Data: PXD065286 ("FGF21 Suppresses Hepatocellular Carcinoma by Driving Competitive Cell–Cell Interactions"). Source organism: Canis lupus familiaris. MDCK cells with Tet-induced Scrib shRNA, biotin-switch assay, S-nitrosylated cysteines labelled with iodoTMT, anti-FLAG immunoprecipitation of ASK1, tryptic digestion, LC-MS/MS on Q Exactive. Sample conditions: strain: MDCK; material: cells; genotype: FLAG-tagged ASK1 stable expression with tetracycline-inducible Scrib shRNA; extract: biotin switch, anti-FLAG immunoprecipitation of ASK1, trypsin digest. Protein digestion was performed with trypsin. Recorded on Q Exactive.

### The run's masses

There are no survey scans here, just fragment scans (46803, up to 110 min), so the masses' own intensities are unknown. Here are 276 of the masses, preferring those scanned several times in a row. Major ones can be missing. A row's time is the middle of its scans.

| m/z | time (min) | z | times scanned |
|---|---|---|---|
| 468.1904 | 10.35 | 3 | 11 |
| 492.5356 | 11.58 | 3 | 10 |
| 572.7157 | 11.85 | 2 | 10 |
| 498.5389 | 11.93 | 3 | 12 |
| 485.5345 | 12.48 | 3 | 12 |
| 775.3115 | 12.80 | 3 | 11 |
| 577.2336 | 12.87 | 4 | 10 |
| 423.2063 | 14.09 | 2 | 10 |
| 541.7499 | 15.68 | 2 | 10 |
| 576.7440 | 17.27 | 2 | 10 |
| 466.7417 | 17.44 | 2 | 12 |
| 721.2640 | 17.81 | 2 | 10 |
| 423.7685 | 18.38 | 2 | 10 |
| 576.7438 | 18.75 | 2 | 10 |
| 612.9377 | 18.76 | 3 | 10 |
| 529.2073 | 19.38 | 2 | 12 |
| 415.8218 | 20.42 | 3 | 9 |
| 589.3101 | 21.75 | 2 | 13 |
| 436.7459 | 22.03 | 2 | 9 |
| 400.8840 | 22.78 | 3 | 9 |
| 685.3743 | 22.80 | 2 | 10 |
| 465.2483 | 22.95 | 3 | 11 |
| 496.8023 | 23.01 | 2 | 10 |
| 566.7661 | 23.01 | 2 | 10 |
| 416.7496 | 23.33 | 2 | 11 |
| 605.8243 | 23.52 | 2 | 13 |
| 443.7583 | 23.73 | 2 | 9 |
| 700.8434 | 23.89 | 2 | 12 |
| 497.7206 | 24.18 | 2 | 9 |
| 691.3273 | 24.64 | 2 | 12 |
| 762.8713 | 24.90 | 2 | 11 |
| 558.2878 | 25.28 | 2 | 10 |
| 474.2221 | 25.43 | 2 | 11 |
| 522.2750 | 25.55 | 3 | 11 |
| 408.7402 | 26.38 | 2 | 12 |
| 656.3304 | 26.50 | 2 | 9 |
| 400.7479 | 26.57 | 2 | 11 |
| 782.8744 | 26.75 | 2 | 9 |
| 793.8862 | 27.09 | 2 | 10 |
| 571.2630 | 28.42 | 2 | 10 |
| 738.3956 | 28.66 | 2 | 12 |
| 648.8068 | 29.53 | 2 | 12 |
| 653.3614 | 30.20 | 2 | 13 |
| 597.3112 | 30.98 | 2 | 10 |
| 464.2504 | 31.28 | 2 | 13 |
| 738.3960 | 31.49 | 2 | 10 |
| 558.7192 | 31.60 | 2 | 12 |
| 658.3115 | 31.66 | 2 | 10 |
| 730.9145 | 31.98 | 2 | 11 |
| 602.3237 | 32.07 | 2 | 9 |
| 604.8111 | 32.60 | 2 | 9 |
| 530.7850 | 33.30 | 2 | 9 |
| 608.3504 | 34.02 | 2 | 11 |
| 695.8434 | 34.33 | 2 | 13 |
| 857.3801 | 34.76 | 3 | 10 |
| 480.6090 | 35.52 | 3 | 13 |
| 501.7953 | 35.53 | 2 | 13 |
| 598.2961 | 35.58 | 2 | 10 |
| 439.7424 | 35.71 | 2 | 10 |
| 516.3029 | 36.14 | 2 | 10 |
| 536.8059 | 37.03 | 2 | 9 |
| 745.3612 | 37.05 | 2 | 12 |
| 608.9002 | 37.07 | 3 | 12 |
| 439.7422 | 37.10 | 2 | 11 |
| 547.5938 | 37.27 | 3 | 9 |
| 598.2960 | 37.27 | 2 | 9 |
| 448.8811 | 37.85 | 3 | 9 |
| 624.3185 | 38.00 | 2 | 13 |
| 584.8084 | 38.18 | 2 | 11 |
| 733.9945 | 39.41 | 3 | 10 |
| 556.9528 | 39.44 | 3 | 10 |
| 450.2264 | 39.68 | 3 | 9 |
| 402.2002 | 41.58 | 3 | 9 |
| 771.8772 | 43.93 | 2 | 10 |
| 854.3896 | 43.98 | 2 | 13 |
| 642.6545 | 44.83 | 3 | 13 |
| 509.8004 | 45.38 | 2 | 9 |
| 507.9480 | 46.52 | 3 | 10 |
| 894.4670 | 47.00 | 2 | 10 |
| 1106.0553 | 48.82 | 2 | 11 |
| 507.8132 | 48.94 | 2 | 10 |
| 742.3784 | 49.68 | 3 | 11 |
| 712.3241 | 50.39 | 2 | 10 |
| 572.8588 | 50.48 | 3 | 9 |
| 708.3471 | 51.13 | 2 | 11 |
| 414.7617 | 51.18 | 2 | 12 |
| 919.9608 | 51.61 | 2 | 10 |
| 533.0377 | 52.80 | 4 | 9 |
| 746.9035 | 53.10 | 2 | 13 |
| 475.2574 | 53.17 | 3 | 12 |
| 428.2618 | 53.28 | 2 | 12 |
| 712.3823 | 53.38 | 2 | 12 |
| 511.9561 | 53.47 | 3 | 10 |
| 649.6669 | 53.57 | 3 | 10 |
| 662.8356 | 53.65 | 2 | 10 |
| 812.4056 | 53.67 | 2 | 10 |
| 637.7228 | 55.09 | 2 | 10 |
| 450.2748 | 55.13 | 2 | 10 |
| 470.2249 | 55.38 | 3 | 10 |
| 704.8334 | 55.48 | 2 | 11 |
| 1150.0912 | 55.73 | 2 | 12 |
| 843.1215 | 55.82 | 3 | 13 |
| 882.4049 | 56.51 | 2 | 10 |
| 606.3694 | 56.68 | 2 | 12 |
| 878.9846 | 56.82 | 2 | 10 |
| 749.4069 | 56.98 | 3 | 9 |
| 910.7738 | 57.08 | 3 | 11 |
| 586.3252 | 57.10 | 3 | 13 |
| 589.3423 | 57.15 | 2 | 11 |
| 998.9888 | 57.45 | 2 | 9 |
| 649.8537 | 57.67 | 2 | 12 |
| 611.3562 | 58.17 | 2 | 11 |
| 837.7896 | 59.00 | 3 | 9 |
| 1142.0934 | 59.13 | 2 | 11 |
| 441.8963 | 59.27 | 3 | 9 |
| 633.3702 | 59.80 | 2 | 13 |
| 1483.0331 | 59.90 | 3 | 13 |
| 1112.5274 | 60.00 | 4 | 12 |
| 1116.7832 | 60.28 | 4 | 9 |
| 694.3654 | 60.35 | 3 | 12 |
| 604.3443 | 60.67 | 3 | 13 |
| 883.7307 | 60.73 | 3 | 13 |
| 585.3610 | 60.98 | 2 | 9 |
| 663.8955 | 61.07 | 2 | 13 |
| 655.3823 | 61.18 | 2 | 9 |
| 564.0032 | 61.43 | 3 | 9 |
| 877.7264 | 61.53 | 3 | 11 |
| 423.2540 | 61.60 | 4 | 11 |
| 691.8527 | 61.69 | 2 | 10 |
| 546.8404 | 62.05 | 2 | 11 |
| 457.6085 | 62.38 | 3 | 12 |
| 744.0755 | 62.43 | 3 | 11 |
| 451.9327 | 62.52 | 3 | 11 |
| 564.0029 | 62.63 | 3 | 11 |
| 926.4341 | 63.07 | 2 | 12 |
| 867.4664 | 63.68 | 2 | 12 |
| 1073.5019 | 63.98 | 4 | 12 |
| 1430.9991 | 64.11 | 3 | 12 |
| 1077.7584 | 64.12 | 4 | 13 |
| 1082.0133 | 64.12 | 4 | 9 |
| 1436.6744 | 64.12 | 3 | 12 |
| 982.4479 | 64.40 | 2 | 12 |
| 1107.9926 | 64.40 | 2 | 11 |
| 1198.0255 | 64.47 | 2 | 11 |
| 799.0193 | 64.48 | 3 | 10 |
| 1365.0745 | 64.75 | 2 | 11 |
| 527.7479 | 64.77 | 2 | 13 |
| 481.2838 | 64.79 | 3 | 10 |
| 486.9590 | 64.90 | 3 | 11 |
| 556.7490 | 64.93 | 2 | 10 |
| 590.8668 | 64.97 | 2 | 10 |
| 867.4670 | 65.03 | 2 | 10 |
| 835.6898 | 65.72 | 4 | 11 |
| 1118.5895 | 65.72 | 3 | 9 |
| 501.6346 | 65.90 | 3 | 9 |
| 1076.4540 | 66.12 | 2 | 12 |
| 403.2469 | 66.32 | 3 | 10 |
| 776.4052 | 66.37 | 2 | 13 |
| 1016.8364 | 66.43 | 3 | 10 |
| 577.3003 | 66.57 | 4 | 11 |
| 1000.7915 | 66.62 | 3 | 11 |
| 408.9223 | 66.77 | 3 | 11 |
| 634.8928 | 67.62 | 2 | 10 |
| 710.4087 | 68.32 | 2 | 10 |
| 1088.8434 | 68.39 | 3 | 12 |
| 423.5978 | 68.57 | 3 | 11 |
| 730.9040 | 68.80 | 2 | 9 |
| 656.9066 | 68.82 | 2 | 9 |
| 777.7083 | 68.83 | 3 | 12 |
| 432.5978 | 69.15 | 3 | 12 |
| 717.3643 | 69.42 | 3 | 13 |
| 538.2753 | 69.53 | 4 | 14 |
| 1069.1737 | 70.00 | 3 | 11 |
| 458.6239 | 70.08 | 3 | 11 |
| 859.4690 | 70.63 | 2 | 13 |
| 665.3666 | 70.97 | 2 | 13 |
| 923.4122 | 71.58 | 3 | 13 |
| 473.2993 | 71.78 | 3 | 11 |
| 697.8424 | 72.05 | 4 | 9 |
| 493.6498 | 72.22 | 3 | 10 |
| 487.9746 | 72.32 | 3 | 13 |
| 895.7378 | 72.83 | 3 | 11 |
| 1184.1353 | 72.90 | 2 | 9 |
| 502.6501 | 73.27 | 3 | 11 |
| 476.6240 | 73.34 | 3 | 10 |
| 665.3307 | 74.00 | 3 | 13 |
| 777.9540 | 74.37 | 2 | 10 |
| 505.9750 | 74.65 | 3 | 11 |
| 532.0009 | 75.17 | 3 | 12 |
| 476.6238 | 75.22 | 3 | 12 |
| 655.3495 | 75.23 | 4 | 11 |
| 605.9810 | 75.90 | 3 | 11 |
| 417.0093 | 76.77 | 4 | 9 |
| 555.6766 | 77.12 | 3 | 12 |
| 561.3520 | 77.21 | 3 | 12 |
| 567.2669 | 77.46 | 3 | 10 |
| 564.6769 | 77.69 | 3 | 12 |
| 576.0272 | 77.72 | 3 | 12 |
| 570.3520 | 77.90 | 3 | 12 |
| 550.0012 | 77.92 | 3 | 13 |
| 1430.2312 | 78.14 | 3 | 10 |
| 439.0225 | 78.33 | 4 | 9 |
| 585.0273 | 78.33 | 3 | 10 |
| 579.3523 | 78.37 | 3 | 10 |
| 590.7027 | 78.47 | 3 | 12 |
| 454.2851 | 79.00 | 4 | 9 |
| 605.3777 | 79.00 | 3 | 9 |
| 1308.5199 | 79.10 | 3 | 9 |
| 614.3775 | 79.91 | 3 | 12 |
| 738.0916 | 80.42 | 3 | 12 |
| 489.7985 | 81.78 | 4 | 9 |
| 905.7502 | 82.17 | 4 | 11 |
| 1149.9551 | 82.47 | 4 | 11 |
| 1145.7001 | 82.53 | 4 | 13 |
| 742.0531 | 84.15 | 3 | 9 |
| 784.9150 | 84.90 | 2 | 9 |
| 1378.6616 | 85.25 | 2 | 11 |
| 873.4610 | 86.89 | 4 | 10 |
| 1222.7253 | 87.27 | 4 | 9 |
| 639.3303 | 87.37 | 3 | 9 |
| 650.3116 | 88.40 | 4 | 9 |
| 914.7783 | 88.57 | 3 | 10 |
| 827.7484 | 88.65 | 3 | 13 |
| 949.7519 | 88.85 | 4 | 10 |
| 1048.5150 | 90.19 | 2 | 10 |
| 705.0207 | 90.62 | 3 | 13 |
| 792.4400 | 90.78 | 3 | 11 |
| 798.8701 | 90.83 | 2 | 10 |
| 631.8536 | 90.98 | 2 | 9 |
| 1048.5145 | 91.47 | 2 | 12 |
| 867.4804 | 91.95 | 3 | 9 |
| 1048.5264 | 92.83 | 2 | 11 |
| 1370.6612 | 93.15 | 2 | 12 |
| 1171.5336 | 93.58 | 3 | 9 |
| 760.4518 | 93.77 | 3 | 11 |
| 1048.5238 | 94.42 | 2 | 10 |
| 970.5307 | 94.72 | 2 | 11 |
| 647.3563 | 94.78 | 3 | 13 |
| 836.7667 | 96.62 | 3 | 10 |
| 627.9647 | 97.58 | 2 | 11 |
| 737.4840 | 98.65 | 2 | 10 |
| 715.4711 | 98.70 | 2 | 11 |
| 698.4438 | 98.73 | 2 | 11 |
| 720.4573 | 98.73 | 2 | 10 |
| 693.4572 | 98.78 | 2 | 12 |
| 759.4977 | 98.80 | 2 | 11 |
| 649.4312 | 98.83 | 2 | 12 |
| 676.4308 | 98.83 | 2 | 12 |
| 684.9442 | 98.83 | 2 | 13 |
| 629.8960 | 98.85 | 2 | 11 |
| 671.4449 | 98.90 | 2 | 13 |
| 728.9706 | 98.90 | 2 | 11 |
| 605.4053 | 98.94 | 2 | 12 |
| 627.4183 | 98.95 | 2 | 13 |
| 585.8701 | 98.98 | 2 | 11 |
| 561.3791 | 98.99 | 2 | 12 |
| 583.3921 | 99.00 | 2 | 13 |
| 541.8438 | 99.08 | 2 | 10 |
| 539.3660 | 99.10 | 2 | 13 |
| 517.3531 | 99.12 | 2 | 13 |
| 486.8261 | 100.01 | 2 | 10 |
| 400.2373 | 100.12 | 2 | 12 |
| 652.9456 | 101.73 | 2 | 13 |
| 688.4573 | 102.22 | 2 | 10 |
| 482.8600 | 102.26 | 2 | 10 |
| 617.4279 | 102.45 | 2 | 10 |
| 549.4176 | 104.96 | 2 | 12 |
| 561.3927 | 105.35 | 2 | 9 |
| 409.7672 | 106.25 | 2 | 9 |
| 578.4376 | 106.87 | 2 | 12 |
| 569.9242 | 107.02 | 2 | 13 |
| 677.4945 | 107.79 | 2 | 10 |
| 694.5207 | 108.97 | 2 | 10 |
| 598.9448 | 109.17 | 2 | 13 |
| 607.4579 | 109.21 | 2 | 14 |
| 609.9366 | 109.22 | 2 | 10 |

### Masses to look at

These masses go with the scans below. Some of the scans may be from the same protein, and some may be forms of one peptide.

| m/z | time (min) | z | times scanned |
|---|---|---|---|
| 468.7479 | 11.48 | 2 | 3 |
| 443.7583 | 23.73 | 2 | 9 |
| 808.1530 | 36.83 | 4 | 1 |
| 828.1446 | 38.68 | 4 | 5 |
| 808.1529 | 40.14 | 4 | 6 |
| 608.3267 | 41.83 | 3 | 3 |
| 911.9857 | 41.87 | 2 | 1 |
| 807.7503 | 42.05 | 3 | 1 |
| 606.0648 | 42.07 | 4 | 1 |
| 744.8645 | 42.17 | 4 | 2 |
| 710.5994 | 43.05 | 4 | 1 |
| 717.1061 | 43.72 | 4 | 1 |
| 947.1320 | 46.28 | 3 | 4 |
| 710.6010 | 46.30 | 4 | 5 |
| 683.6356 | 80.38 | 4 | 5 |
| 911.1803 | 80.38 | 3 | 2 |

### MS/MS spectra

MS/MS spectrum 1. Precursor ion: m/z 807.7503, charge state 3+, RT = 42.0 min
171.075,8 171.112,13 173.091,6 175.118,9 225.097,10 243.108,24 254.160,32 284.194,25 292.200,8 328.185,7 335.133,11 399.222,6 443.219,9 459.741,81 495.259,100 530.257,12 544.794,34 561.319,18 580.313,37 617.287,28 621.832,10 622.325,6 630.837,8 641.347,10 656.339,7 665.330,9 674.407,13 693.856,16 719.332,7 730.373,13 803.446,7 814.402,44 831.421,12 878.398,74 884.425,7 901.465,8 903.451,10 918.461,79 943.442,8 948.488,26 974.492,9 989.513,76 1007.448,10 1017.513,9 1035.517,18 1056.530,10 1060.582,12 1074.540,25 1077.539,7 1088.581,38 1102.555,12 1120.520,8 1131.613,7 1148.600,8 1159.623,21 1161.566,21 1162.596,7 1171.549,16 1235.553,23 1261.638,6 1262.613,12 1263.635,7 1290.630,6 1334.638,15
Best match: RPHAVIEDAVATSGVSTLSSTVSH
Confidence in the match: firm, 99%
Matched peaks: 495.259 is b9++, 459.741 is b8++, 918.461 is y9+, 989.513 is b9+, 1088.581 is b10+, 580.313 is b11++, 544.794 is b10++, 254.160 is b2+, 617.287 is y6+, 284.194 is internal-AVI, 1074.540 is y11+, 243.108 is y2+, 1161.566 is y12+, 1159.623 is b11+, 561.319 is b5+, 693.856 is b14-H2O++, 674.407 is b6+, 730.373 is y7+, 171.112 is internal-AV, 831.421 is y8+, 530.257 is y5+, 1262.613 is y13+, 1060.582 is a10+, 1056.530 is y11-H2O+, 225.097 is y2-H2O+, 621.832 is b12-H2O++, 1017.513 is y10+, 443.219 is y4+, 630.837 is b12++, 803.446 is b7+, 622.325 is b12-NH3++, 173.091 is internal-AT

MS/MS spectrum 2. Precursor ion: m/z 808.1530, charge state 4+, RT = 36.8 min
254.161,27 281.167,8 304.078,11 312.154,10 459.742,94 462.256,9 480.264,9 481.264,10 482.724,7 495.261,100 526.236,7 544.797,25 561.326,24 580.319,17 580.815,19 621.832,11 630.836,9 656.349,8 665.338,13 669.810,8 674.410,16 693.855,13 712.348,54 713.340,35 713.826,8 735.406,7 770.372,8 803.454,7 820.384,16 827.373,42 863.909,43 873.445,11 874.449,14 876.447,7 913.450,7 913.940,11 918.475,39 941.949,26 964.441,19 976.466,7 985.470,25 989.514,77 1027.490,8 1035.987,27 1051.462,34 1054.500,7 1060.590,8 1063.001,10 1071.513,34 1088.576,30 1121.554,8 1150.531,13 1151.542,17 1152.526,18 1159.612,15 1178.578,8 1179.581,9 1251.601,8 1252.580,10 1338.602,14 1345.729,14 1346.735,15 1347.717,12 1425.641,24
Against scan 1, the neutral mass is about 808.35 Da heavier. The peaks in common include scan 1's b8++, b9+, b9++, b10+, b10++, b11+, b11++ and b12++. Shifted by that mass: scan 1's y2+ to 1051.462 (y9+ here), y4+ to 1251.601 (y11+ here), y5+ to 1338.602 (y12+ here), y6+ to 1425.641 (y13+ here).
Best match: RPHAVIEDAVATSGVSTLSSTVSHDSQNAHR
Confidence in the match: firm, 99%
Matched peaks: 495.261 is b9++, 459.742 is b8++, 989.514 is b9+, 712.348 is y6+, 863.909 is y16++, 827.373 is y7+, 918.475 is b8+, 1071.513 is y21++, 1051.462 is y9+, 1088.576 is b10+, 254.161 is b2+, 1035.987 is y20++, 941.949 is y18++, 544.797 is b10++, 985.470 is y19++, 1425.641 is y13+, 561.326 is b5+, 964.441 is y8+, 1151.542 is y10+ 13C, 580.319 is b11++, 820.384 is y15++, 674.410 is b6+, 1159.612 is b11+, 1338.602 is y12+, 1150.531 is y10+, 665.338 is b13-H2O++, 693.855 is b14-H2O++, 1347.717 is b13+, 621.832 is b12-H2O++, 1063.001 is y21-NH3++, 630.836 is b12++, 462.256 is b4+, 281.167 is b5++, 1251.601 is y11+, 669.810 is y12++, 1060.590 is a10+, 1027.490 is y20-NH3++, 976.466 is y19-H2O++, 803.454 is b7+, 913.450 is y17++, 482.724 is y8++, 526.236 is y9++

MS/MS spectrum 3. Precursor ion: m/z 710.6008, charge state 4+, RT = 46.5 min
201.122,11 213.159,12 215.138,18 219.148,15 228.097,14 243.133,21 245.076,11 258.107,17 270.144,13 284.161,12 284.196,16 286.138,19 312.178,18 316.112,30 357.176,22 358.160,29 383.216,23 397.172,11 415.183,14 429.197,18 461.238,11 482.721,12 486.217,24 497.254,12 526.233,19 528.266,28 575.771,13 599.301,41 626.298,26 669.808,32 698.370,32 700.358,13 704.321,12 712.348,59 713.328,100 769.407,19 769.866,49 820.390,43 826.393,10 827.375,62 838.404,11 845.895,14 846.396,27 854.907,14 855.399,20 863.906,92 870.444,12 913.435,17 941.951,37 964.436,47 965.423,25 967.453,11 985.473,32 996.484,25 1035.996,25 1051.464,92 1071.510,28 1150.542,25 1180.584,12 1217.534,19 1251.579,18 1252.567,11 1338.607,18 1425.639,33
Compared with scan 2, this peptide measures about 390.21 Da lighter. Recurring here: that scan's y13+, y15++, y16++, y17++, y18++, y19++, y20++ and y21++. Shifted by that mass: that scan's b6+ to 284.196 (b3+ here), b8+ to 528.266 (b5+ here), b9+ to 599.301 (b6+ here), b10+ to 698.370 (b7+ here), b11+ to 769.407 (b8+ here).
Best match: AVIEDAVATSGVSTLSSTVSHDSQNAHR
Confidence in the match: firm, 99%
Matched peaks: 713.328 is y13++, 1051.464 is y9+, 863.906 is y16++, 827.375 is y7+, 712.348 is y6+, 769.866 is y14++, 964.436 is y8+, 820.390 is y15++, 599.301 is b6+, 941.951 is y18++, 1425.639 is y13+, 698.370 is b7+, 669.808 is y12++, 985.473 is y19++, 316.112 is internal-EDA, 358.160 is internal-IED, 528.266 is b5+, 1071.510 is y21++, 626.298 is y11++, 996.484 is b11-H2O+, 1035.996 is y20++, 1150.542 is y10+, 383.216 is y3+, 357.176 is internal-DAVA, 243.133 is internal-IE, 855.399 is y16-NH3++, 769.407 is b8+, 286.138 is internal-DAV, 526.233 is y9++, 215.138 is internal-TL, 1251.579 is y11+, 429.197 is internal-IEDA, 1338.607 is y12+, 312.178 is y2+, 913.435 is y17++, 284.196 is b3+, 415.183 is internal-EDAV, 854.907 is y16-H2O++, 575.771 is y10++, 213.159 is internal-VI, 704.321 is y13-H2O++, 482.721 is y8++, 870.444 is b9+, 497.254 is y4+, 201.122 is internal-LS, 245.076 is internal-ED

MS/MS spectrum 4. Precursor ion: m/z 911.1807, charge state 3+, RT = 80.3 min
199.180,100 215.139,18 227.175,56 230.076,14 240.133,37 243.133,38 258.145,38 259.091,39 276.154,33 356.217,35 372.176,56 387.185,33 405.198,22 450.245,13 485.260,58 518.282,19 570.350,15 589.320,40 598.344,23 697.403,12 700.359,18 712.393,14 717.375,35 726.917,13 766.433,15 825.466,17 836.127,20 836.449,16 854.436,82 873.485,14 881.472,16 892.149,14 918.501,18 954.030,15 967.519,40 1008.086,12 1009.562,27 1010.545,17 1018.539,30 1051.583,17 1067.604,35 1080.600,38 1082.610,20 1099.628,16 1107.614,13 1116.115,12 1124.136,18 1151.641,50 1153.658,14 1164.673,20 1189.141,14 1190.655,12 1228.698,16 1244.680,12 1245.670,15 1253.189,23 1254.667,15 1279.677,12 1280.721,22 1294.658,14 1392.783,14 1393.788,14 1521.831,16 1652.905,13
Best match: LLEELVQKEKELQALLHQAIEEK
Confidence in the match: firm, 99%
Matched peaks: 199.180 is a2+, 854.436 is y7+, 485.260 is b4+, 372.176 is internal-LEE, 227.175 is b2+, 1151.641 is y10+, 589.320 is y5+, 967.519 is y8+, 259.091 is internal-EE, 258.145 is y2-H2O+, 243.133 is internal-LE, 1080.600 is y9+, 1067.604 is y18++, 356.217 is b3+, 717.375 is y6+, 276.154 is y2+, 387.185 is y3-H2O+, 1253.189 is y21++, 598.344 is b5+, 405.198 is y3+, 1082.610 is b9+, 518.282 is y4+, 215.139 is internal-LE-CO, 700.359 is y6-NH3+, 1124.136 is y19++, 825.466 is b7+, 881.472 is y15-NH3++, 1521.831 is y13+, 1228.698 is b21++, 954.030 is y16++, 570.350 is a5+, 1393.788 is y12+ 13C, 873.485 is y22+++, 1392.783 is y12+, 1107.614 is b19++, 726.917 is b12++, 450.245 is internal-LHQA, 1008.086 is b17++, 697.403 is b6+, 1244.680 is y21-NH3++

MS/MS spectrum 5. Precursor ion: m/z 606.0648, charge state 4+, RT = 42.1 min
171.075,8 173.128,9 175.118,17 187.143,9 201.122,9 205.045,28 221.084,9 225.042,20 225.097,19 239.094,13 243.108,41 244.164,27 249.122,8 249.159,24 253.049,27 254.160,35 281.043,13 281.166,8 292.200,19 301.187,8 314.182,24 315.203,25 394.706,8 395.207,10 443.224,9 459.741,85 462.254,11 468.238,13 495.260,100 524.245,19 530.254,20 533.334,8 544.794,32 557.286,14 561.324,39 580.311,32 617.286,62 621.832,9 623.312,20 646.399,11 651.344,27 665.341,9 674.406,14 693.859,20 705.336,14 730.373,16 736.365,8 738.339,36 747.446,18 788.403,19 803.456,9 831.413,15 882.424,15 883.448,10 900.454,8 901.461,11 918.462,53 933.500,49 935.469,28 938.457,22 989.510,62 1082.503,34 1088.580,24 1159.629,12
The same neutral mass as scan 1, at another charge and at about the same time. Shared peaks include scan 1's b10++, b11++, y2+, y4+, y5+, y6+, y7+ and y8+.
Best match: RPHAVIEDAVATSGVSTLSSTVSH
Confidence in the match: firm, 99%
Matched peaks: 495.260 is b9++, 459.741 is b8++, 617.286 is y6+, 989.510 is b9+, 243.108 is y2+, 561.324 is b5+, 254.160 is b2+, 580.311 is b11++, 544.794 is b10++, 1088.580 is b10+, 530.254 is y5+, 693.859 is b14-H2O++, 225.097 is y2-H2O+, 730.373 is y7+, 831.413 is y8+, 674.406 is b6+, 462.254 is b4+, 665.341 is b13-H2O++, 201.122 is internal-LS, 621.832 is b12-H2O++, 443.224 is y4+, 803.456 is b7+, 173.128 is internal-LS-CO, 281.166 is b5++

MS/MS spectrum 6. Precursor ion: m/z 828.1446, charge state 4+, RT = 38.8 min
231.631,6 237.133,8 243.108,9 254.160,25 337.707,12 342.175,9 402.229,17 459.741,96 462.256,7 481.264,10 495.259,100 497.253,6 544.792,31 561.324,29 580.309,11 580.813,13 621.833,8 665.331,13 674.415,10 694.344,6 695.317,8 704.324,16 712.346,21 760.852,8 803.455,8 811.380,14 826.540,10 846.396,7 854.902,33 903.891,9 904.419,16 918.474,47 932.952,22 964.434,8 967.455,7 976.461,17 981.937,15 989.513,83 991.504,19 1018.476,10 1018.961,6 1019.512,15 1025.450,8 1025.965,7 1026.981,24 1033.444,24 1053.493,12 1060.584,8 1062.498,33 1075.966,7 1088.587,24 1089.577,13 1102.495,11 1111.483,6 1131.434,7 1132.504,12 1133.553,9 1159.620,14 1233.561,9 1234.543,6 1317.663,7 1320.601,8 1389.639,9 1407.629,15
Relative to scan 2, this peptide measures about 79.97 Da heavier. Recurring here: that scan's b9+, b9++, b10+, b10++, b11+, b11++, y6+ and y8+. Moved by the same mass, divided by the ion's charge: scan 2's y9+ to 1131.434, y16++ to 903.891, y18++ to 981.937, y19++ to 1025.450, y20++ to 1075.966.
Best match: RPHAVIEDAVATSGVSTLSSTVS[+79.9663]HDSQNAHR
Confidence in the match: good, 95%
Matched peaks: 495.259 is b9++, 459.741 is b8++, 989.513 is b9+, 918.474 is b8+, 854.902 is y16-H3PO4++, 1062.498 is y21-H3PO4++, 544.792 is b10++, 561.324 is b5+, 254.160 is b2+, 1033.444 is y9-H3PO4+, 1026.981 is y20-H3PO4++, 1088.587 is b10+, 932.952 is y18-H3PO4++, 712.346 is y6+, 402.229 is b7++, 976.461 is b28+++, 704.324 is y13-H3PO4++, 981.937 is y18++, 1407.629 is y13-H3PO4+, 1159.620 is b11+, 811.380 is y15-H3PO4++, 580.813 is b11++ 13C, 337.707 is b6++, 1132.504 is y10-H3PO4+, 1102.495 is y21-H2O++, 580.309 is b11++, 674.415 is b6+, 903.891 is y16++, 243.108 is internal-QN, 1233.561 is y11-H3PO4+, 237.133 is b2-NH3+, 1060.584 is a10+, 1320.601 is y12-H3PO4+, 1025.450 is y19++, 803.455 is b7+, 621.833 is b12-H2O++, 760.852 is y14-H3PO4++, 964.434 is y8+, 695.317 is y6-NH3+, 1131.434 is y9+, 1075.966 is y20++, 462.256 is b4+, 1111.483 is y21++, 497.253 is y4+, 694.344 is y6-H2O+, 231.631 is b4++

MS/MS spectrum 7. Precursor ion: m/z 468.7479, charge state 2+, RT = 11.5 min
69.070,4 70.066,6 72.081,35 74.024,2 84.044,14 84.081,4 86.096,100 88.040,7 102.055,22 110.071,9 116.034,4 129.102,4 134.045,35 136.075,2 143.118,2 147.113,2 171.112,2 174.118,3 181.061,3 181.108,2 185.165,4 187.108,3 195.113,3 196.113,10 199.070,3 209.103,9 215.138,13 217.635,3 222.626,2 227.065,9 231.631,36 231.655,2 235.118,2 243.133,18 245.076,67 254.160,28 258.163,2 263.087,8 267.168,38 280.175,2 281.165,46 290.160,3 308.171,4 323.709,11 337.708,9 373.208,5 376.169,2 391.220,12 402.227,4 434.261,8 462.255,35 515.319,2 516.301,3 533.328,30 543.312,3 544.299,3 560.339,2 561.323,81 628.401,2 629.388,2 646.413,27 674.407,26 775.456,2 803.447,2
Compared with scan 1, the neutral mass is about 1484.75 Da lighter. The peaks in common include that scan's b2+, b5+, b6+ and b7+.
Best match: RPHAVIED
Confidence in the match: firm, 99%
Matched peaks: 86.096 is imm(L/I), 561.323 is b5+, 245.076 is y2-H2O+, 281.165 is b5++, 231.631 is b4++, 72.081 is imm(V), 462.255 is b4+, 134.045 is y1+, 533.328 is a5+, 254.160 is b2+, 646.413 is a6+, 674.407 is b6+, 102.055 is imm(E), 243.133 is internal-IE, 84.044 is imm(E-H2O), 215.138 is internal-IE-CO, 391.220 is b3+, 209.103 is internal-HA, 337.708 is b6++, 110.071 is imm(H), 434.261 is a4+, 263.087 is y2+, 88.040 is imm(D), 70.066 is imm(P), 373.208 is b3-H2O+, 308.171 is internal-HAV, 402.227 is b7++, 116.034 is y1-H2O+, 543.312 is b5-H2O+, 544.299 is b5-NH3+, 376.169 is y3+, 235.118 is internal-PH, 171.112 is internal-AV, 803.447 is b7+, 775.456 is a7+, 143.118 is internal-AV-CO, 181.108 is internal-HA-CO, 222.626 is b4-H2O++

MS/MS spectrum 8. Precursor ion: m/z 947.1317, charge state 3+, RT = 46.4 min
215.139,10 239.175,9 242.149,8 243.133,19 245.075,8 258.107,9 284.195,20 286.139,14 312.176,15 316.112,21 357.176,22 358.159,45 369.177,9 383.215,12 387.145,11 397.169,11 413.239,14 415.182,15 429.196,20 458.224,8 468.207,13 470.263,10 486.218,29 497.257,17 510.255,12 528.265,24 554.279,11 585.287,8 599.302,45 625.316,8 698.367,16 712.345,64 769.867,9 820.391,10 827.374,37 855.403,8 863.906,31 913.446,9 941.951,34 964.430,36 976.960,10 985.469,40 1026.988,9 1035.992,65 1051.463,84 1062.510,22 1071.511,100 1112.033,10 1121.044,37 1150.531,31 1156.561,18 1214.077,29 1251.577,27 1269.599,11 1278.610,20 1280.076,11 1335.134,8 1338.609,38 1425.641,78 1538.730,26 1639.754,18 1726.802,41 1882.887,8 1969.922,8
The same neutral mass as scan 3, at another charge and at about the same time. The peaks in common include scan 3's y14++, y15++, y16++, y17++, y18++, y19++, y20++ and y21++.
Best match: AVIEDAVATSGVSTLSSTVSHDSQNAHR
Confidence in the match: firm, 99%
Matched peaks: 1071.511 is y21++, 1051.463 is y9+, 1425.641 is y13+, 1035.992 is y20++, 712.345 is y6+, 358.159 is internal-IED, 599.302 is b6+, 1726.802 is y16+, 985.469 is y19++, 1338.609 is y12+, 827.374 is y7+, 1121.044 is y22++, 964.430 is y8+, 941.951 is y18++, 863.906 is y16++, 1150.531 is y10+, 1214.077 is y24++, 1251.577 is y11+, 1538.730 is y14+, 528.265 is b5+, 357.176 is internal-DAVA, 1062.510 is y21-H2O++, 316.112 is internal-EDA, 284.195 is b3+, 429.196 is internal-IEDA, 243.133 is internal-IE, 1156.561 is y23++, 497.257 is y4+, 698.367 is b7+, 312.176 is y2+, 415.182 is internal-EDAV, 286.139 is internal-DAV, 413.239 is b4+, 510.255 is b5-H2O+, 383.215 is y3+, 1269.599 is y25-H2O++, 976.960 is y19-NH3++, 215.139 is internal-TL, 1112.033 is y22-H2O++, 820.391 is y15++, 913.446 is y17++, 769.867 is y14++, 1026.988 is y20-H2O++, 1335.134 is y26++, 245.075 is internal-ED, 1882.887 is y18+, 242.149 is internal-AVA, 1969.922 is y19+, 625.316 is y5+

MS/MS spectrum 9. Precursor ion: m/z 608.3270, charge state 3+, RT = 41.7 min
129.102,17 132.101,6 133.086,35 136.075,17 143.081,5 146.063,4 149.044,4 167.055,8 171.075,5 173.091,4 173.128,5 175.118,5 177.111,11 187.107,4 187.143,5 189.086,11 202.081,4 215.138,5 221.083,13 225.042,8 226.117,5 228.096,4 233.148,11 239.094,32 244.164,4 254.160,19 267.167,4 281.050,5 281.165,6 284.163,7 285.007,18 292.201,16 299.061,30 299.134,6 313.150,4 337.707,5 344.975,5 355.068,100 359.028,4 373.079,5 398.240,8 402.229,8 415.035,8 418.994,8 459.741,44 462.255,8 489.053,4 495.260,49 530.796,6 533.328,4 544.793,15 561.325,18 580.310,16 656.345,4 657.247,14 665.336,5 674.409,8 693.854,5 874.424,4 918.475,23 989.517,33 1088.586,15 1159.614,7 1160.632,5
Relative to scan 1, this peptide measures about 598.27 Da lighter. The peaks in common include scan 1's b6+, b8++, b9+, b9++, b10+, b10++, b11+ and b11++. Moved by the same mass: that scan's y7+ to 132.101 (y1+ here), y8+ to 233.148 (y2+ here).
Best match: RPHAVIEDAVATSGVSTL
Confidence in the match: firm, 99%
Matched peaks: 495.260 is b9++, 459.741 is b8++, 989.517 is b9+, 918.475 is b8+, 254.160 is b2+, 561.325 is b5+, 580.310 is b11++, 544.793 is b10++, 1088.586 is b10+, 233.148 is y2+, 674.409 is b6+, 402.229 is b7++, 462.255 is b4+, 1159.614 is b11+, 132.101 is y1+, 281.165 is b5++, 337.707 is b6++, 693.854 is b14-H2O++, 215.138 is y2-H2O+, 533.328 is a5+, 187.107 is b3-H2O++

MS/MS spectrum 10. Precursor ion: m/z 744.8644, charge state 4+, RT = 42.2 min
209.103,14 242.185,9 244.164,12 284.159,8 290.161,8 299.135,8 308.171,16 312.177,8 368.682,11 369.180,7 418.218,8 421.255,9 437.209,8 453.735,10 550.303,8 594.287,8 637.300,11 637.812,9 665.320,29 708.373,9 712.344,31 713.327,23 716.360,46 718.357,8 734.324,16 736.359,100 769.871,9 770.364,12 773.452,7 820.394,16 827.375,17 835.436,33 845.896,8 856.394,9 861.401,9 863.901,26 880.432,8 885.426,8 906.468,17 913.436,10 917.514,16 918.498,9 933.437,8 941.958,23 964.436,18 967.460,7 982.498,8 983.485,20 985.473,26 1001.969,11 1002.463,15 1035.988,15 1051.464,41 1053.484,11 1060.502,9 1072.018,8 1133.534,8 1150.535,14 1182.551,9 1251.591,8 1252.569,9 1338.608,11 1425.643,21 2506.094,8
Against scan 3, the neutral mass is about 137.05 Da heavier. The peaks in common include that scan's y13++, y14++, y15++, y16++, y17++, y18++, y19++ and y20++. Moved by the same mass: that scan's b3+ to 421.255 (b4+ here), b5+ to 665.320 (b6+ here), b6+ to 736.359 (b7+ here), b7+ to 835.436 (b8+ here), b8+ to 906.468 (b9+ here).
Best match: HAVIEDAVATSGVSTLSSTVSHDSQNAHR
Confidence in the match: firm, 99%
Matched peaks: 736.359 is b7+, 1051.464 is y9+, 835.436 is b8+, 712.344 is y6+, 665.320 is b6+, 863.901 is y16++, 985.473 is y19++, 941.958 is y18++, 713.327 is y13++, 1425.643 is y13+, 964.436 is y8+, 906.468 is b9+, 827.375 is y7+, 820.394 is y15++, 308.171 is b3+, 1035.988 is y20++, 1150.535 is y10+, 209.103 is b2+, 1338.608 is y12+, 368.682 is b7++, 453.735 is b9++, 913.436 is y17++, 421.255 is b4+, 769.871 is y14++, 290.161 is b3-H2O+, 1251.591 is y11+, 550.303 is b5+, 418.218 is b8++, 933.437 is y18-NH3++, 718.357 is b7-H2O+, 312.177 is y2+

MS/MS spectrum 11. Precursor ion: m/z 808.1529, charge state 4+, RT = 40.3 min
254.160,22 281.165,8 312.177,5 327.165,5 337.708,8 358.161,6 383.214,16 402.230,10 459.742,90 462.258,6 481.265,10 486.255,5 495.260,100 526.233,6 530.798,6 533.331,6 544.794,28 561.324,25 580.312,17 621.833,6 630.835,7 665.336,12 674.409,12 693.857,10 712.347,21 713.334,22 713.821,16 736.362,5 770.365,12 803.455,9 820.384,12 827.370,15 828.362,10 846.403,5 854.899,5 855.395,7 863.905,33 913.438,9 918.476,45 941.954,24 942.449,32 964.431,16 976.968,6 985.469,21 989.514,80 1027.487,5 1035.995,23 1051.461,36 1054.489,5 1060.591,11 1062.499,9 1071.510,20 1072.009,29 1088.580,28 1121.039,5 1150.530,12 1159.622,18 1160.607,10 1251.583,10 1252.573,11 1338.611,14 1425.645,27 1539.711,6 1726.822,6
Same precursor as scan 2, but 4 min later. The peaks in common include scan 2's y13+, y15++, y16++, y17++, y18++, y19++, y20++ and y21++.
Best match: RPHAVIEDAVATSGVSTLSSTVSHDSQNAHR
Confidence in the match: firm, 99%
Matched peaks: 495.260 is b9++, 459.742 is b8++, 989.514 is b9+, 918.476 is b8+, 1051.461 is y9+, 863.905 is y16++, 942.449 is y18++ 13C, 1072.009 is y21++ 13C, 544.794 is b10++, 1088.580 is b10+, 1425.645 is y13+, 561.324 is b5+, 941.954 is y18++, 1035.995 is y20++, 713.334 is y13++, 254.160 is b2+, 712.347 is y6+, 985.469 is y19++, 1071.510 is y21++, 1159.622 is b11+, 580.312 is b11++, 383.214 is y3+, 964.431 is y8+, 827.370 is y7+, 1338.611 is y12+, 820.384 is y15++, 674.409 is b6+, 1150.530 is y10+, 1060.591 is a10+, 693.857 is b14-H2O++, 1251.583 is y11+, 402.230 is b7++, 913.438 is y17++, 1062.499 is y21-H2O++, 803.455 is b7+, 337.708 is b6++, 281.165 is b5++, 630.835 is b12++, 855.395 is y16-NH3++, 533.331 is a5+, 621.833 is b12-H2O++, 462.258 is b4+, 1726.822 is y16+, 358.161 is internal-IED, 526.233 is y9++, 1121.039 is y22++, 1027.487 is y20-NH3++, 312.177 is y2+, 486.255 is b9-H2O++, 854.899 is y16-H2O++

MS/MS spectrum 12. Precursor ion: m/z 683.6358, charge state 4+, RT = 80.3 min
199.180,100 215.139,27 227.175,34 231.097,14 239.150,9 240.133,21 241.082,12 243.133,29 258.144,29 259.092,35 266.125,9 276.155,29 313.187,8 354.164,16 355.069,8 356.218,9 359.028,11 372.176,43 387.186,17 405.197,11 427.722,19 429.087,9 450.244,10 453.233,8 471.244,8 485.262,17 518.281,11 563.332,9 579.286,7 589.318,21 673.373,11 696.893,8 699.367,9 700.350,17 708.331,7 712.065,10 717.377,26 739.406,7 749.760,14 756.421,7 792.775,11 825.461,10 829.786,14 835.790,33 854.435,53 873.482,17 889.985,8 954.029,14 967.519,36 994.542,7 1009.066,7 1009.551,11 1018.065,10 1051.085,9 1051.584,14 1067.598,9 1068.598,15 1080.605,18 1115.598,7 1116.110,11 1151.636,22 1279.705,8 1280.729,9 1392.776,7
The same neutral mass as scan 4, in a different charge state and at about the same time. Recurring here: scan 4's y7+, y8+, y9+, y10+, y12+, y16++, y18++ and y22+++.
Best match: LLEELVQKEKELQALLHQAIEEK
Confidence in the match: firm, 99%
Matched peaks: 199.180 is a2+, 854.435 is y7+, 372.176 is internal-LEE, 967.519 is y8+, 259.092 is internal-EE, 227.175 is b2+, 835.790 is y21+++, 258.144 is y2-H2O+, 243.133 is internal-LE, 276.155 is y2+, 215.139 is internal-LE-CO, 717.377 is y6+, 1151.636 is y10+, 589.318 is y5+, 427.722 is y7++, 1080.605 is y9+, 387.186 is y3-H2O+, 485.262 is b4+, 700.350 is y6-NH3+, 873.482 is y22+++, 354.164 is internal-LEE-H2O, 954.029 is y16++, 231.097 is internal-EE-CO, 749.760 is y19+++, 241.082 is internal-EE-H2O, 405.197 is y3+, 792.775 is y20+++, 1009.551 is y17-NH3++, 518.281 is y4+, 1018.065 is y17++, 450.244 is internal-LHQA, 712.065 is y18+++, 1067.598 is y18++, 356.218 is b3+, 699.367 is y6-H2O+, 266.125 is internal-HQ, 889.985 is y15++, 471.244 is internal-EELV, 1279.705 is y11+, 313.187 is internal-LQA, 696.893 is y12++, 1392.776 is y12+

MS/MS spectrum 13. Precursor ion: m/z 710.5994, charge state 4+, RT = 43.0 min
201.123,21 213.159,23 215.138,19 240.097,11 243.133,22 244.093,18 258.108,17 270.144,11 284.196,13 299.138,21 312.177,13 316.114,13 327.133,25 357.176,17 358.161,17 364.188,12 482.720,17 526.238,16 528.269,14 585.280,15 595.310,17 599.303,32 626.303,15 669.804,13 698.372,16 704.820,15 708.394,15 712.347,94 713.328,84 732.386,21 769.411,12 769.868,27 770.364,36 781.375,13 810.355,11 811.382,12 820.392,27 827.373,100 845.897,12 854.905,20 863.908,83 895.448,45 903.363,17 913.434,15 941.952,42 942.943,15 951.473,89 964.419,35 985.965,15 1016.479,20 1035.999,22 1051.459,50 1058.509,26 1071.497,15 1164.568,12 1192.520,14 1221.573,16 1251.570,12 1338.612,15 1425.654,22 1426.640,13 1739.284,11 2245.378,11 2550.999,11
Same neutral mass as scan 8, at another charge, but 3 min earlier. Recurring here: scan 8's y13+, y14++, y15++, y16++, y17++, y18++, y20++ and y21++.
Best match: AVIEDAVATSGVSTLSSTVSHDSQNAHR
Confidence in the match: firm, 99%
Matched peaks: 827.373 is y7+, 712.347 is y6+, 713.328 is y13++, 863.908 is y16++, 1051.459 is y9+, 941.952 is y18++, 770.364 is y14++ 13C, 964.419 is y8+, 599.303 is b6+, 769.868 is y14++, 820.392 is y15++, 213.159 is internal-VI, 243.133 is internal-IE, 1035.999 is y20++, 1425.654 is y13+, 201.123 is internal-LS, 854.905 is y16-H2O++, 215.138 is internal-TL, 357.176 is internal-DAVA, 358.161 is internal-IED, 482.720 is y8++, 698.372 is b7+, 526.238 is y9++, 704.820 is y13-NH3++, 913.434 is y17++, 1338.612 is y12+, 1071.497 is y21++, 626.303 is y11++, 528.269 is b5+, 669.804 is y12++, 284.196 is b3+, 312.177 is y2+, 316.114 is internal-EDA, 811.382 is y15-H2O++, 769.411 is b8+, 1251.570 is y11+, 810.355 is y7-NH3+

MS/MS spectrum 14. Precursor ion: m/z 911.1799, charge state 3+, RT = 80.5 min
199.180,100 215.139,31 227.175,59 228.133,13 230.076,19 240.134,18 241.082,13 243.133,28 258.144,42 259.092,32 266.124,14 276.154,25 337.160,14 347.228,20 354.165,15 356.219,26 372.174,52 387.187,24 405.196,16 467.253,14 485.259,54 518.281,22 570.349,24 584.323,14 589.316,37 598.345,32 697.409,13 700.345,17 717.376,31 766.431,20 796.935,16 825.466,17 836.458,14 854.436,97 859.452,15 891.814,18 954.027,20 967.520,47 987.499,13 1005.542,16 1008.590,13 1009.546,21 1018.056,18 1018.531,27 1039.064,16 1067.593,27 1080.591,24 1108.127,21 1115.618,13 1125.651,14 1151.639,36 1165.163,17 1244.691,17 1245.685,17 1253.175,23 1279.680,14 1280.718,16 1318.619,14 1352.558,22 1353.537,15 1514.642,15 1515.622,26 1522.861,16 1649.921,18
The same precursor as scan 4 and at about the same time. The peaks in common include that scan's y6+, y7+, y8+, y9+, y10+, y16++, y18++ and y21++.
Best match: LLEELVQKEKELQALLHQAIEEK
Confidence in the match: firm, 99%
Matched peaks: 199.180 is a2+, 854.436 is y7+, 227.175 is b2+, 485.259 is b4+, 372.174 is internal-LEE, 967.520 is y8+, 258.144 is y2-H2O+, 589.316 is y5+, 1151.639 is y10+, 259.092 is internal-EE, 598.345 is b5+, 215.139 is internal-LE-CO, 717.376 is y6+, 243.133 is internal-LE, 1067.593 is y18++, 356.219 is b3+, 276.154 is y2+, 570.349 is a5+, 1080.591 is y9+, 387.187 is y3-H2O+, 1253.175 is y21++, 518.281 is y4+, 1009.546 is y17-NH3++, 954.027 is y16++, 1649.921 is y14+, 1018.056 is y17++, 700.345 is y6-NH3+, 825.466 is b7+, 405.196 is y3+, 354.165 is internal-LEE-H2O, 467.253 is b4-H2O+, 266.124 is internal-HQ, 337.160 is internal-HQA, 1279.680 is y11+, 1115.618 is y19-NH3++, 241.082 is internal-EE-H2O, 697.409 is b6+, 228.133 is internal-VQ

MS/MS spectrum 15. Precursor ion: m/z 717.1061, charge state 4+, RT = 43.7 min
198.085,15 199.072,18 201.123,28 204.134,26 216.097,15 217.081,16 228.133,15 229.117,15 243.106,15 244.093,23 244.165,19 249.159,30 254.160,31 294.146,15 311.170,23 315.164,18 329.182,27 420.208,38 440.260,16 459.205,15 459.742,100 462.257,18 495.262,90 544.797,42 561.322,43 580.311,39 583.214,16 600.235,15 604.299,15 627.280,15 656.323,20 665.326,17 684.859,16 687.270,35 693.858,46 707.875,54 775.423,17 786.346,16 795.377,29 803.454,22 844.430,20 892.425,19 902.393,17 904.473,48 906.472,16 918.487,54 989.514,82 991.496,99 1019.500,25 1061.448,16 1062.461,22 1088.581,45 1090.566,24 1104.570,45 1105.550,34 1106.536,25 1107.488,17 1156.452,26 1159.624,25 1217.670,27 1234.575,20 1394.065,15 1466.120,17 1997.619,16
Relative to scan 11, this peptide measures about 364.19 Da lighter. Shared peaks include that scan's b8+, b8++, b9+, b9++, b10+, b10++, b11+ and b11++. Moved by the same mass: scan 11's y8+ to 600.235 (y5+ here), y9+ to 687.270 (y6+ here), y10+ to 786.346 (y7+ here), y13+ to 1061.448 (y10+ here).
Best match: RPHAVIEDAVATSGVSTLSSTVSHDSQN
Confidence in the match: good, 90%
Matched peaks: 459.742 is b8++, 495.262 is b9++, 989.514 is b9+, 918.487 is b8+, 693.858 is b14-H2O++, 1088.581 is b10+, 561.322 is b5+, 544.797 is b10++, 580.311 is b11++, 687.270 is y6+, 254.160 is b2+, 201.123 is internal-LS, 1159.624 is b11+, 244.093 is y2-NH3+, 803.454 is b7+, 462.257 is b4+, 583.214 is y5-NH3+, 1061.448 is y10+, 786.346 is y7+, 600.235 is y5+, 216.097 is internal-SQ, 243.106 is y2-H2O+, 198.085 is internal-SQ-H2O

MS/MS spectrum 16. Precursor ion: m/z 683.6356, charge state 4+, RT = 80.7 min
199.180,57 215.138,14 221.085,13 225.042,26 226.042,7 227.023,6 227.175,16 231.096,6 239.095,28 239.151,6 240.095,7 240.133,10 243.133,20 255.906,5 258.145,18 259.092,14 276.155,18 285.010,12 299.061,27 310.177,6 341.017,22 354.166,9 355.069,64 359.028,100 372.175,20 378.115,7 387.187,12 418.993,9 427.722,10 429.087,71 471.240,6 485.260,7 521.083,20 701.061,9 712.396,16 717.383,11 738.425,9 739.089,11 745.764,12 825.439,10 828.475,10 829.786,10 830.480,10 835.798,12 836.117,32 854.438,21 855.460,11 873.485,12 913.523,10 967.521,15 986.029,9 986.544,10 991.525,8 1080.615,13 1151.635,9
The same precursor as scan 12 and at about the same time. Recurring here: that scan's y6+, y7+, y7++, y8+, y9+, y10+, y21+++ and y22+++.
Best match: LLEELVQKEKELQALLHQAIEEK
Confidence in the match: good, 90%
Matched peaks: 199.180 is a2+, 854.438 is y7+, 372.175 is internal-LEE, 258.145 is y2-H2O+, 276.155 is y2+, 227.175 is b2+, 967.521 is y8+, 1080.615 is y9+, 835.798 is y21+++, 873.485 is y22+++, 387.187 is y3-H2O+, 717.383 is y6+, 427.722 is y7++, 1151.635 is y10+, 354.166 is internal-LEE-H2O, 485.260 is b4+

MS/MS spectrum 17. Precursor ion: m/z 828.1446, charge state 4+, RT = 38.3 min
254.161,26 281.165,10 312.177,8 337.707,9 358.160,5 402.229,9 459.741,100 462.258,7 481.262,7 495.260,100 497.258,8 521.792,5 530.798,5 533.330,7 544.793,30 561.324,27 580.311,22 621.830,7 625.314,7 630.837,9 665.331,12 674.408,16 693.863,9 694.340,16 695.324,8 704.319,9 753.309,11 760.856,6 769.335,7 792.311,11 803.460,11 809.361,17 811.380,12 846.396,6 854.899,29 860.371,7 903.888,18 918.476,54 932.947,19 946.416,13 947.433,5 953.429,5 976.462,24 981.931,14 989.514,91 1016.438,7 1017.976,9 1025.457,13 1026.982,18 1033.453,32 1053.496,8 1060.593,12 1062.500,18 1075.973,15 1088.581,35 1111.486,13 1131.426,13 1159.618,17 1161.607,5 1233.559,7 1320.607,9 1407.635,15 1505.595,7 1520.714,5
The same precursor as scan 6 and at about the same time. A modification may sit on another residue here, which would move the fragments between the two sites. Recurring here: scan 6's b11++, y4+, y9+, y16++, y18++, y19++, y20++ and y21++.
Best match: RPHAVIEDAVATSGVSTLSSTVSHDS[+79.9663]QNAHR
Confidence in the match: firm, 98%
Matched peaks: 495.260 is b9++, 459.741 is b8++, 989.514 is b9+, 918.476 is b8+, 1088.581 is b10+, 1033.453 is y9-H3PO4+, 544.793 is b10++, 854.899 is y16-H3PO4++, 561.324 is b5+, 254.161 is b2+, 580.311 is b11++, 932.947 is y18-H3PO4++, 903.888 is y16++, 1062.500 is y21-H3PO4++, 1026.982 is y20-H3PO4++, 1159.618 is b11+, 809.361 is y7-H3PO4+, 674.408 is b6+, 694.340 is y6-H3PO4+, 1075.973 is y20++, 1407.635 is y13-H3PO4+, 981.931 is y18++, 1025.457 is y19++, 1131.426 is y9+, 1111.486 is y21++, 946.416 is y8-H3PO4+, 811.380 is y15-H3PO4++, 1060.593 is a10+, 753.309 is y13++, 792.311 is y6+, 281.165 is b5++, 402.229 is b7++, 1320.607 is y12-H3PO4+, 337.707 is b6++, 693.863 is b14-H2O++, 630.837 is b12++, 704.319 is y13-H3PO4++, 497.258 is y4+, 312.177 is y2+, 625.314 is y5+, 1233.559 is y11-H3PO4+, 1505.595 is y13+, 860.371 is y15++, 462.258 is b4+, 1016.438 is y19-H2O++, 621.830 is b12-H2O++, 533.330 is a5+, 760.856 is y14-H3PO4++, 1520.714 is y14-H3PO4+, 953.429 is y17++, 358.160 is internal-IED

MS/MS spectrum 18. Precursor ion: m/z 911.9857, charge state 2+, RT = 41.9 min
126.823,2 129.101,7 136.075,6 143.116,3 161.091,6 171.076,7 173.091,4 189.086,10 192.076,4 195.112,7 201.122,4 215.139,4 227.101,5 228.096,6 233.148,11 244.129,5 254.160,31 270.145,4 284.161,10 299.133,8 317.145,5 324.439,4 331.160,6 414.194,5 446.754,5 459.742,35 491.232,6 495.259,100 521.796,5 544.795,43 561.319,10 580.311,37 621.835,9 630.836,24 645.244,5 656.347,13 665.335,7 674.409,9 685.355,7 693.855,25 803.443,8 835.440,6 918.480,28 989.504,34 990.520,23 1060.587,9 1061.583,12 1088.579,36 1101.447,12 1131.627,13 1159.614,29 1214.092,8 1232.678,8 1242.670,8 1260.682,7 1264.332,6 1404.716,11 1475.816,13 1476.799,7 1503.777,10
The same neutral mass as scan 9, at another charge and at about the same time. Recurring here: scan 9's b8+, b9+, b9++, b10+, b10++, b11+, b11++ and y2+.
Best match: RPHAVIEDAVATSGVSTL
Confidence in the match: firm, 99%
Matched peaks: 495.259 is b9++, 544.795 is b10++, 580.311 is b11++, 1088.579 is b10+, 989.504 is b9+, 254.160 is b2+, 1159.614 is b11+, 918.480 is b8+, 693.855 is b14-H2O++, 630.836 is b12++, 1131.627 is a11+, 1404.716 is b14+, 233.148 is y2+, 1503.777 is b15+, 189.086 is internal-TS, 561.319 is b5+, 674.409 is b6+, 621.835 is b12-H2O++, 1060.587 is a10+, 803.443 is b7+, 1242.670 is b12-H2O+, 171.076 is internal-TS-H2O, 161.091 is internal-TS-CO, 331.160 is internal-SGVS, 244.129 is internal-SGV, 317.145 is internal-ATSG, 173.091 is internal-AT, 215.139 is y2-H2O+

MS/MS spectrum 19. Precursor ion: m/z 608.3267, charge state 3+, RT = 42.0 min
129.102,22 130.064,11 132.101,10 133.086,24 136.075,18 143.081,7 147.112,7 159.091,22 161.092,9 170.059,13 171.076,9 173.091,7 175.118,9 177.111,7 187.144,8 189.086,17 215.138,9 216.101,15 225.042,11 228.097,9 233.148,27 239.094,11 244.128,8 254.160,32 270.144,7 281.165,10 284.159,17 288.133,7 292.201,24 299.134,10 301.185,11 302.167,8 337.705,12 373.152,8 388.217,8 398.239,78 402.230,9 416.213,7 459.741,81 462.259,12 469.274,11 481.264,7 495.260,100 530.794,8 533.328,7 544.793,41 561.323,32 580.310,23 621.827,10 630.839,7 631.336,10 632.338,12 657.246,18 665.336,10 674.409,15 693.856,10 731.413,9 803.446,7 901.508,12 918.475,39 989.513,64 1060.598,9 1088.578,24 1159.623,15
The same precursor as scan 9 and at about the same time. The peaks in common include that scan's b9+, b9++, b10+, b10++, b11+, b11++, y1+ and y2+.
Best match: RPHAVIEDAVATSGVSTL
Confidence in the match: firm, 99%
Matched peaks: 495.260 is b9++, 459.741 is b8++, 989.513 is b9+, 544.793 is b10++, 918.475 is b8+, 561.323 is b5+, 254.160 is b2+, 233.148 is y2+, 1088.578 is b10+, 580.310 is b11++, 189.086 is internal-TS, 1159.623 is b11+, 674.409 is b6+, 462.259 is b4+, 337.705 is b6++, 621.827 is b12-H2O++, 693.856 is b14-H2O++, 132.101 is y1+, 281.165 is b5++, 631.336 is b12++ 13C, 161.092 is internal-TS-CO, 402.230 is b7++, 215.138 is y2-H2O+, 171.076 is internal-TS-H2O, 302.167 is y3-H2O+, 244.128 is internal-SGV, 173.091 is internal-AT, 630.839 is b12++, 533.328 is a5+, 803.446 is b7+

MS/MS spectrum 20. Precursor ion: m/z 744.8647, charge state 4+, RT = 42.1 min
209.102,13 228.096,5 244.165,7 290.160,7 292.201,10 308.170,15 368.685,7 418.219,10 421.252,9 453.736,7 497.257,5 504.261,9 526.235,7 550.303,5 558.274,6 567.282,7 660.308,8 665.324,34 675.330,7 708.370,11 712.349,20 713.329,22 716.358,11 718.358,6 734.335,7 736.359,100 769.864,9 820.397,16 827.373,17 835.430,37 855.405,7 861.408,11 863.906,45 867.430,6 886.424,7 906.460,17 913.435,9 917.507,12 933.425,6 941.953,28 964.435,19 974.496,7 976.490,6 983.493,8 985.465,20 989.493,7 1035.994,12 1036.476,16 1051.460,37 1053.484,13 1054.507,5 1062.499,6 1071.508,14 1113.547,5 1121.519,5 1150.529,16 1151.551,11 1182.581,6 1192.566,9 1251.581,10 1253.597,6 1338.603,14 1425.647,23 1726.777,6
The same precursor as scan 10 and at about the same time. The peaks in common include scan 10's y13++, y14++, y15++, y16++, y17++, y18++, y19++ and y20++.
Best match: HAVIEDAVATSGVSTLSSTVSHDSQNAHR
Confidence in the match: firm, 99%
Matched peaks: 736.359 is b7+, 863.906 is y16++, 1051.460 is y9+, 835.430 is b8+, 665.324 is b6+, 941.953 is y18++, 1425.647 is y13+, 713.329 is y13++, 712.349 is y6+, 985.465 is y19++, 964.435 is y8+, 906.460 is b9+, 827.373 is y7+, 820.397 is y15++, 1150.529 is y10+, 308.170 is b3+, 1071.508 is y21++, 1338.603 is y12+, 209.102 is b2+, 1035.994 is y20++, 1151.551 is b12+, 708.370 is a7+, 1251.581 is y11+, 418.219 is b8++, 421.252 is b4+, 913.435 is y17++, 504.261 is b10++, 769.864 is y14++, 526.235 is y9++, 453.736 is b9++, 290.160 is b3-H2O+, 989.493 is b10-H2O+, 368.685 is b7++, 855.405 is y16-NH3++, 567.282 is b12-H2O++, 1062.499 is y21-H2O++, 933.425 is y18-NH3++, 718.358 is b7-H2O+, 497.257 is y4+, 550.303 is b5+

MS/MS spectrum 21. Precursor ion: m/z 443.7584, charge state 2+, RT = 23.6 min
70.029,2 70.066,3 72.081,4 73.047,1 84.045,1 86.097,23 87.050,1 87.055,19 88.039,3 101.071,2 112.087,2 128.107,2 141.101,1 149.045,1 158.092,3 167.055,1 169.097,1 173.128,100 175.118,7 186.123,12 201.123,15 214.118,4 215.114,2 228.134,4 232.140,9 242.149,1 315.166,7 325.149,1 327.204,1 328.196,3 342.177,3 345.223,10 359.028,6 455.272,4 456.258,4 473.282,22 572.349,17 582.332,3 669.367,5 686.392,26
Best match: SLNVQLGR
Confidence in the match: firm, 99%
Matched peaks: 173.128 is a2+, 686.392 is y6+, 86.097 is imm(L/I), 473.282 is y4+, 87.055 is imm(N), 572.349 is y5+, 201.123 is b2+, 186.123 is internal-NV-CO, 345.223 is y3+, 232.140 is y2+, 315.166 is b3+, 175.118 is y1+, 669.367 is y6-NH3+, 456.258 is y4-NH3+, 228.134 is internal-LN, 214.118 is internal-NV, 72.081 is imm(V), 455.272 is y4-H2O+, 342.177 is internal-NVQ, 158.092 is y1-NH3+, 328.196 is y3-NH3+, 215.114 is y2-NH3+, 101.071 is imm(Q), 112.087 is imm(R-NH3), 242.149 is internal-QL, 327.204 is internal-LNV, 84.045 is imm(Q-NH3)

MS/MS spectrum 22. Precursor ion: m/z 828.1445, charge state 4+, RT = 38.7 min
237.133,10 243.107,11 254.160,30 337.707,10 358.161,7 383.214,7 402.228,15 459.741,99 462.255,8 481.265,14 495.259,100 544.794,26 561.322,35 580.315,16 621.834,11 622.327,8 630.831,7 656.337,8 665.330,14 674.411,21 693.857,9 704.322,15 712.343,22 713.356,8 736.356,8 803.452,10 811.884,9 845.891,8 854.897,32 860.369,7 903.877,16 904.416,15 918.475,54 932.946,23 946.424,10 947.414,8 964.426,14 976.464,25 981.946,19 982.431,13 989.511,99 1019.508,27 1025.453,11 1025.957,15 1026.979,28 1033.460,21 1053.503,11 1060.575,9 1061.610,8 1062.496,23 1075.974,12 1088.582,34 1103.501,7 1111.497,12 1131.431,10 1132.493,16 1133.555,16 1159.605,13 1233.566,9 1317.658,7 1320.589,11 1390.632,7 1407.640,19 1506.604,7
The same precursor as scan 6 and at about the same time. The peaks in common include scan 6's y6+, y8+, y9+, y16++, y18++, y19++, y20++ and y21++.
Best match: RPHAVIEDAVATSGVSTLSSTVS[+79.9663]HDSQNAHR
Confidence in the match: good, 95%
Matched peaks: 495.259 is b9++, 989.511 is b9+, 459.741 is b8++, 918.475 is b8+, 561.322 is b5+, 1088.582 is b10+, 854.897 is y16-H3PO4++, 254.160 is b2+, 1026.979 is y20-H3PO4++, 544.794 is b10++, 976.464 is b28+++, 1062.496 is y21-H3PO4++, 932.946 is y18-H3PO4++, 712.343 is y6+, 674.411 is b6+, 1033.460 is y9-H3PO4+, 1407.640 is y13-H3PO4+, 981.946 is y18++, 903.877 is y16++, 580.315 is b11++, 402.228 is b7++, 1025.957 is y19++ 13C, 704.322 is y13-H3PO4++, 964.426 is y8+, 1159.605 is b11+, 1111.497 is y21++, 1075.974 is y20++, 1025.453 is y19++, 243.107 is internal-QN, 621.834 is b12-H2O++, 1320.589 is y12-H3PO4+, 946.424 is y8-H2O+, 237.133 is b2-NH3+, 1131.431 is y9+, 337.707 is b6++, 803.452 is b7+, 693.857 is b14-H2O++, 1233.566 is y11-H3PO4+, 462.255 is b4+, 622.327 is b12-NH3++, 947.414 is y8-NH3+, 383.214 is y3+, 860.369 is y15++, 630.831 is b12++, 358.161 is internal-IED

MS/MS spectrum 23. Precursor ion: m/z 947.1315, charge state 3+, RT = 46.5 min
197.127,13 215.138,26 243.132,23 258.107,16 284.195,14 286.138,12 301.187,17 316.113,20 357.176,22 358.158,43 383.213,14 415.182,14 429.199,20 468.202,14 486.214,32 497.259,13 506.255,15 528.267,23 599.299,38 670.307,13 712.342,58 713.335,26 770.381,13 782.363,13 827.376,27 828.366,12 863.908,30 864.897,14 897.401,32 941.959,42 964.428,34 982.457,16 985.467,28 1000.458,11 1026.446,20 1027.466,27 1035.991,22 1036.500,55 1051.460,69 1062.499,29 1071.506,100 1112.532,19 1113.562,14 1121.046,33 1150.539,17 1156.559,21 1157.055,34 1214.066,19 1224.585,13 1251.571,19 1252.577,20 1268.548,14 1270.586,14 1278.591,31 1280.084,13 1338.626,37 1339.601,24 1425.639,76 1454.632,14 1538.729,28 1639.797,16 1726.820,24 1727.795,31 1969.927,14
Same precursor as scan 8 and at about the same time. Recurring here: scan 8's y18++, y19+, y19++, y20++, y21++, y22++, y23++ and y24++.
Best match: AVIEDAVATSGVSTLSSTVSHDSQNAHR
Confidence in the match: firm, 99%
Matched peaks: 1071.506 is y21++, 1425.639 is y13+, 1051.460 is y9+, 712.342 is y6+, 358.158 is internal-IED, 941.959 is y18++, 599.299 is b6+, 1338.626 is y12+, 964.428 is y8+, 1157.055 is y23++ 13C, 1121.046 is y22++, 1278.591 is y25++, 863.908 is y16++, 1062.499 is y21-H2O++, 1538.729 is y14+, 985.467 is y19++, 827.376 is y7+, 1027.466 is y20-NH3++, 713.335 is y13++, 215.138 is internal-TL, 1726.820 is y16+, 528.267 is b5+, 243.132 is internal-IE, 357.176 is internal-DAVA, 1035.991 is y20++, 1156.559 is y23++, 1252.577 is y11+ 13C, 429.199 is internal-IEDA, 316.113 is internal-EDA, 1112.532 is y22-NH3++, 1214.066 is y24++, 1251.571 is y11+, 1150.539 is y10+, 1639.797 is y15+, 1113.562 is b12+, 415.182 is internal-EDAV, 383.213 is y3+, 284.195 is b3+, 1969.927 is y19+, 197.127 is internal-TL-H2O, 497.259 is y4+, 286.138 is internal-DAV

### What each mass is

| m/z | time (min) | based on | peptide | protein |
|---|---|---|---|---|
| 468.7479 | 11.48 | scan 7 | RPHAVIED | MAP3K5 |
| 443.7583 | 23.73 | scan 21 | SLNVQLGR | MAP3K5 |
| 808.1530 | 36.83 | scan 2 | RPHAVIEDAVATSGVSTLSSTVSHDSQNAHR | MAP3K5 |
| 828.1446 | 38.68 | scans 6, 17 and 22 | RPHAVIEDAVATSGVSTLSSTVSHDS[+79.9663]QNAHR | MAP3K5 |
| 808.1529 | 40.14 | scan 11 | RPHAVIEDAVATSGVSTLSSTVSHDSQNAHR | MAP3K5 |
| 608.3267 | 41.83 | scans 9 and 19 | RPHAVIEDAVATSGVSTL | MAP3K5 |
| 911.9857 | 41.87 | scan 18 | RPHAVIEDAVATSGVSTL | MAP3K5 |
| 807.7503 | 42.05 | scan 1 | RPHAVIEDAVATSGVSTLSSTVSH | MAP3K5 |
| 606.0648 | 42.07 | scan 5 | RPHAVIEDAVATSGVSTLSSTVSH | MAP3K5 |
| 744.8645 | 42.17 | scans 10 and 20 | HAVIEDAVATSGVSTLSSTVSHDSQNAHR | MAP3K5 |
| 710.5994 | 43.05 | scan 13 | AVIEDAVATSGVSTLSSTVSHDSQNAHR | MAP3K5 |
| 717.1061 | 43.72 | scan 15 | RPHAVIEDAVATSGVSTLSSTVSHDSQN | MAP3K5 |
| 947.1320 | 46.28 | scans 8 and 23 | AVIEDAVATSGVSTLSSTVSHDSQNAHR | MAP3K5 |
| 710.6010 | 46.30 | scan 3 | AVIEDAVATSGVSTLSSTVSHDSQNAHR | MAP3K5 |
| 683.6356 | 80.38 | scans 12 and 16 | LLEELVQKEKELQALLHQAIEEK | MAP3K5 |
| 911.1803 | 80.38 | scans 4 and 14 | LLEELVQKEKELQALLHQAIEEK | MAP3K5 |

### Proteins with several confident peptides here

- Scans 1, 2, 3, 4, 5, 6, 7, 8, 9, 10, 11, 12, 13, 14, 15, 16, 17, 18, 19, 20, 21, 22 and 23: 9 peptides of mitogen-activated protein kinase kinase kinase (MAP3K5, A0A8C0RVK6). These scans cover residues 1201-1239 and 1247-1269 of its 1366 residues.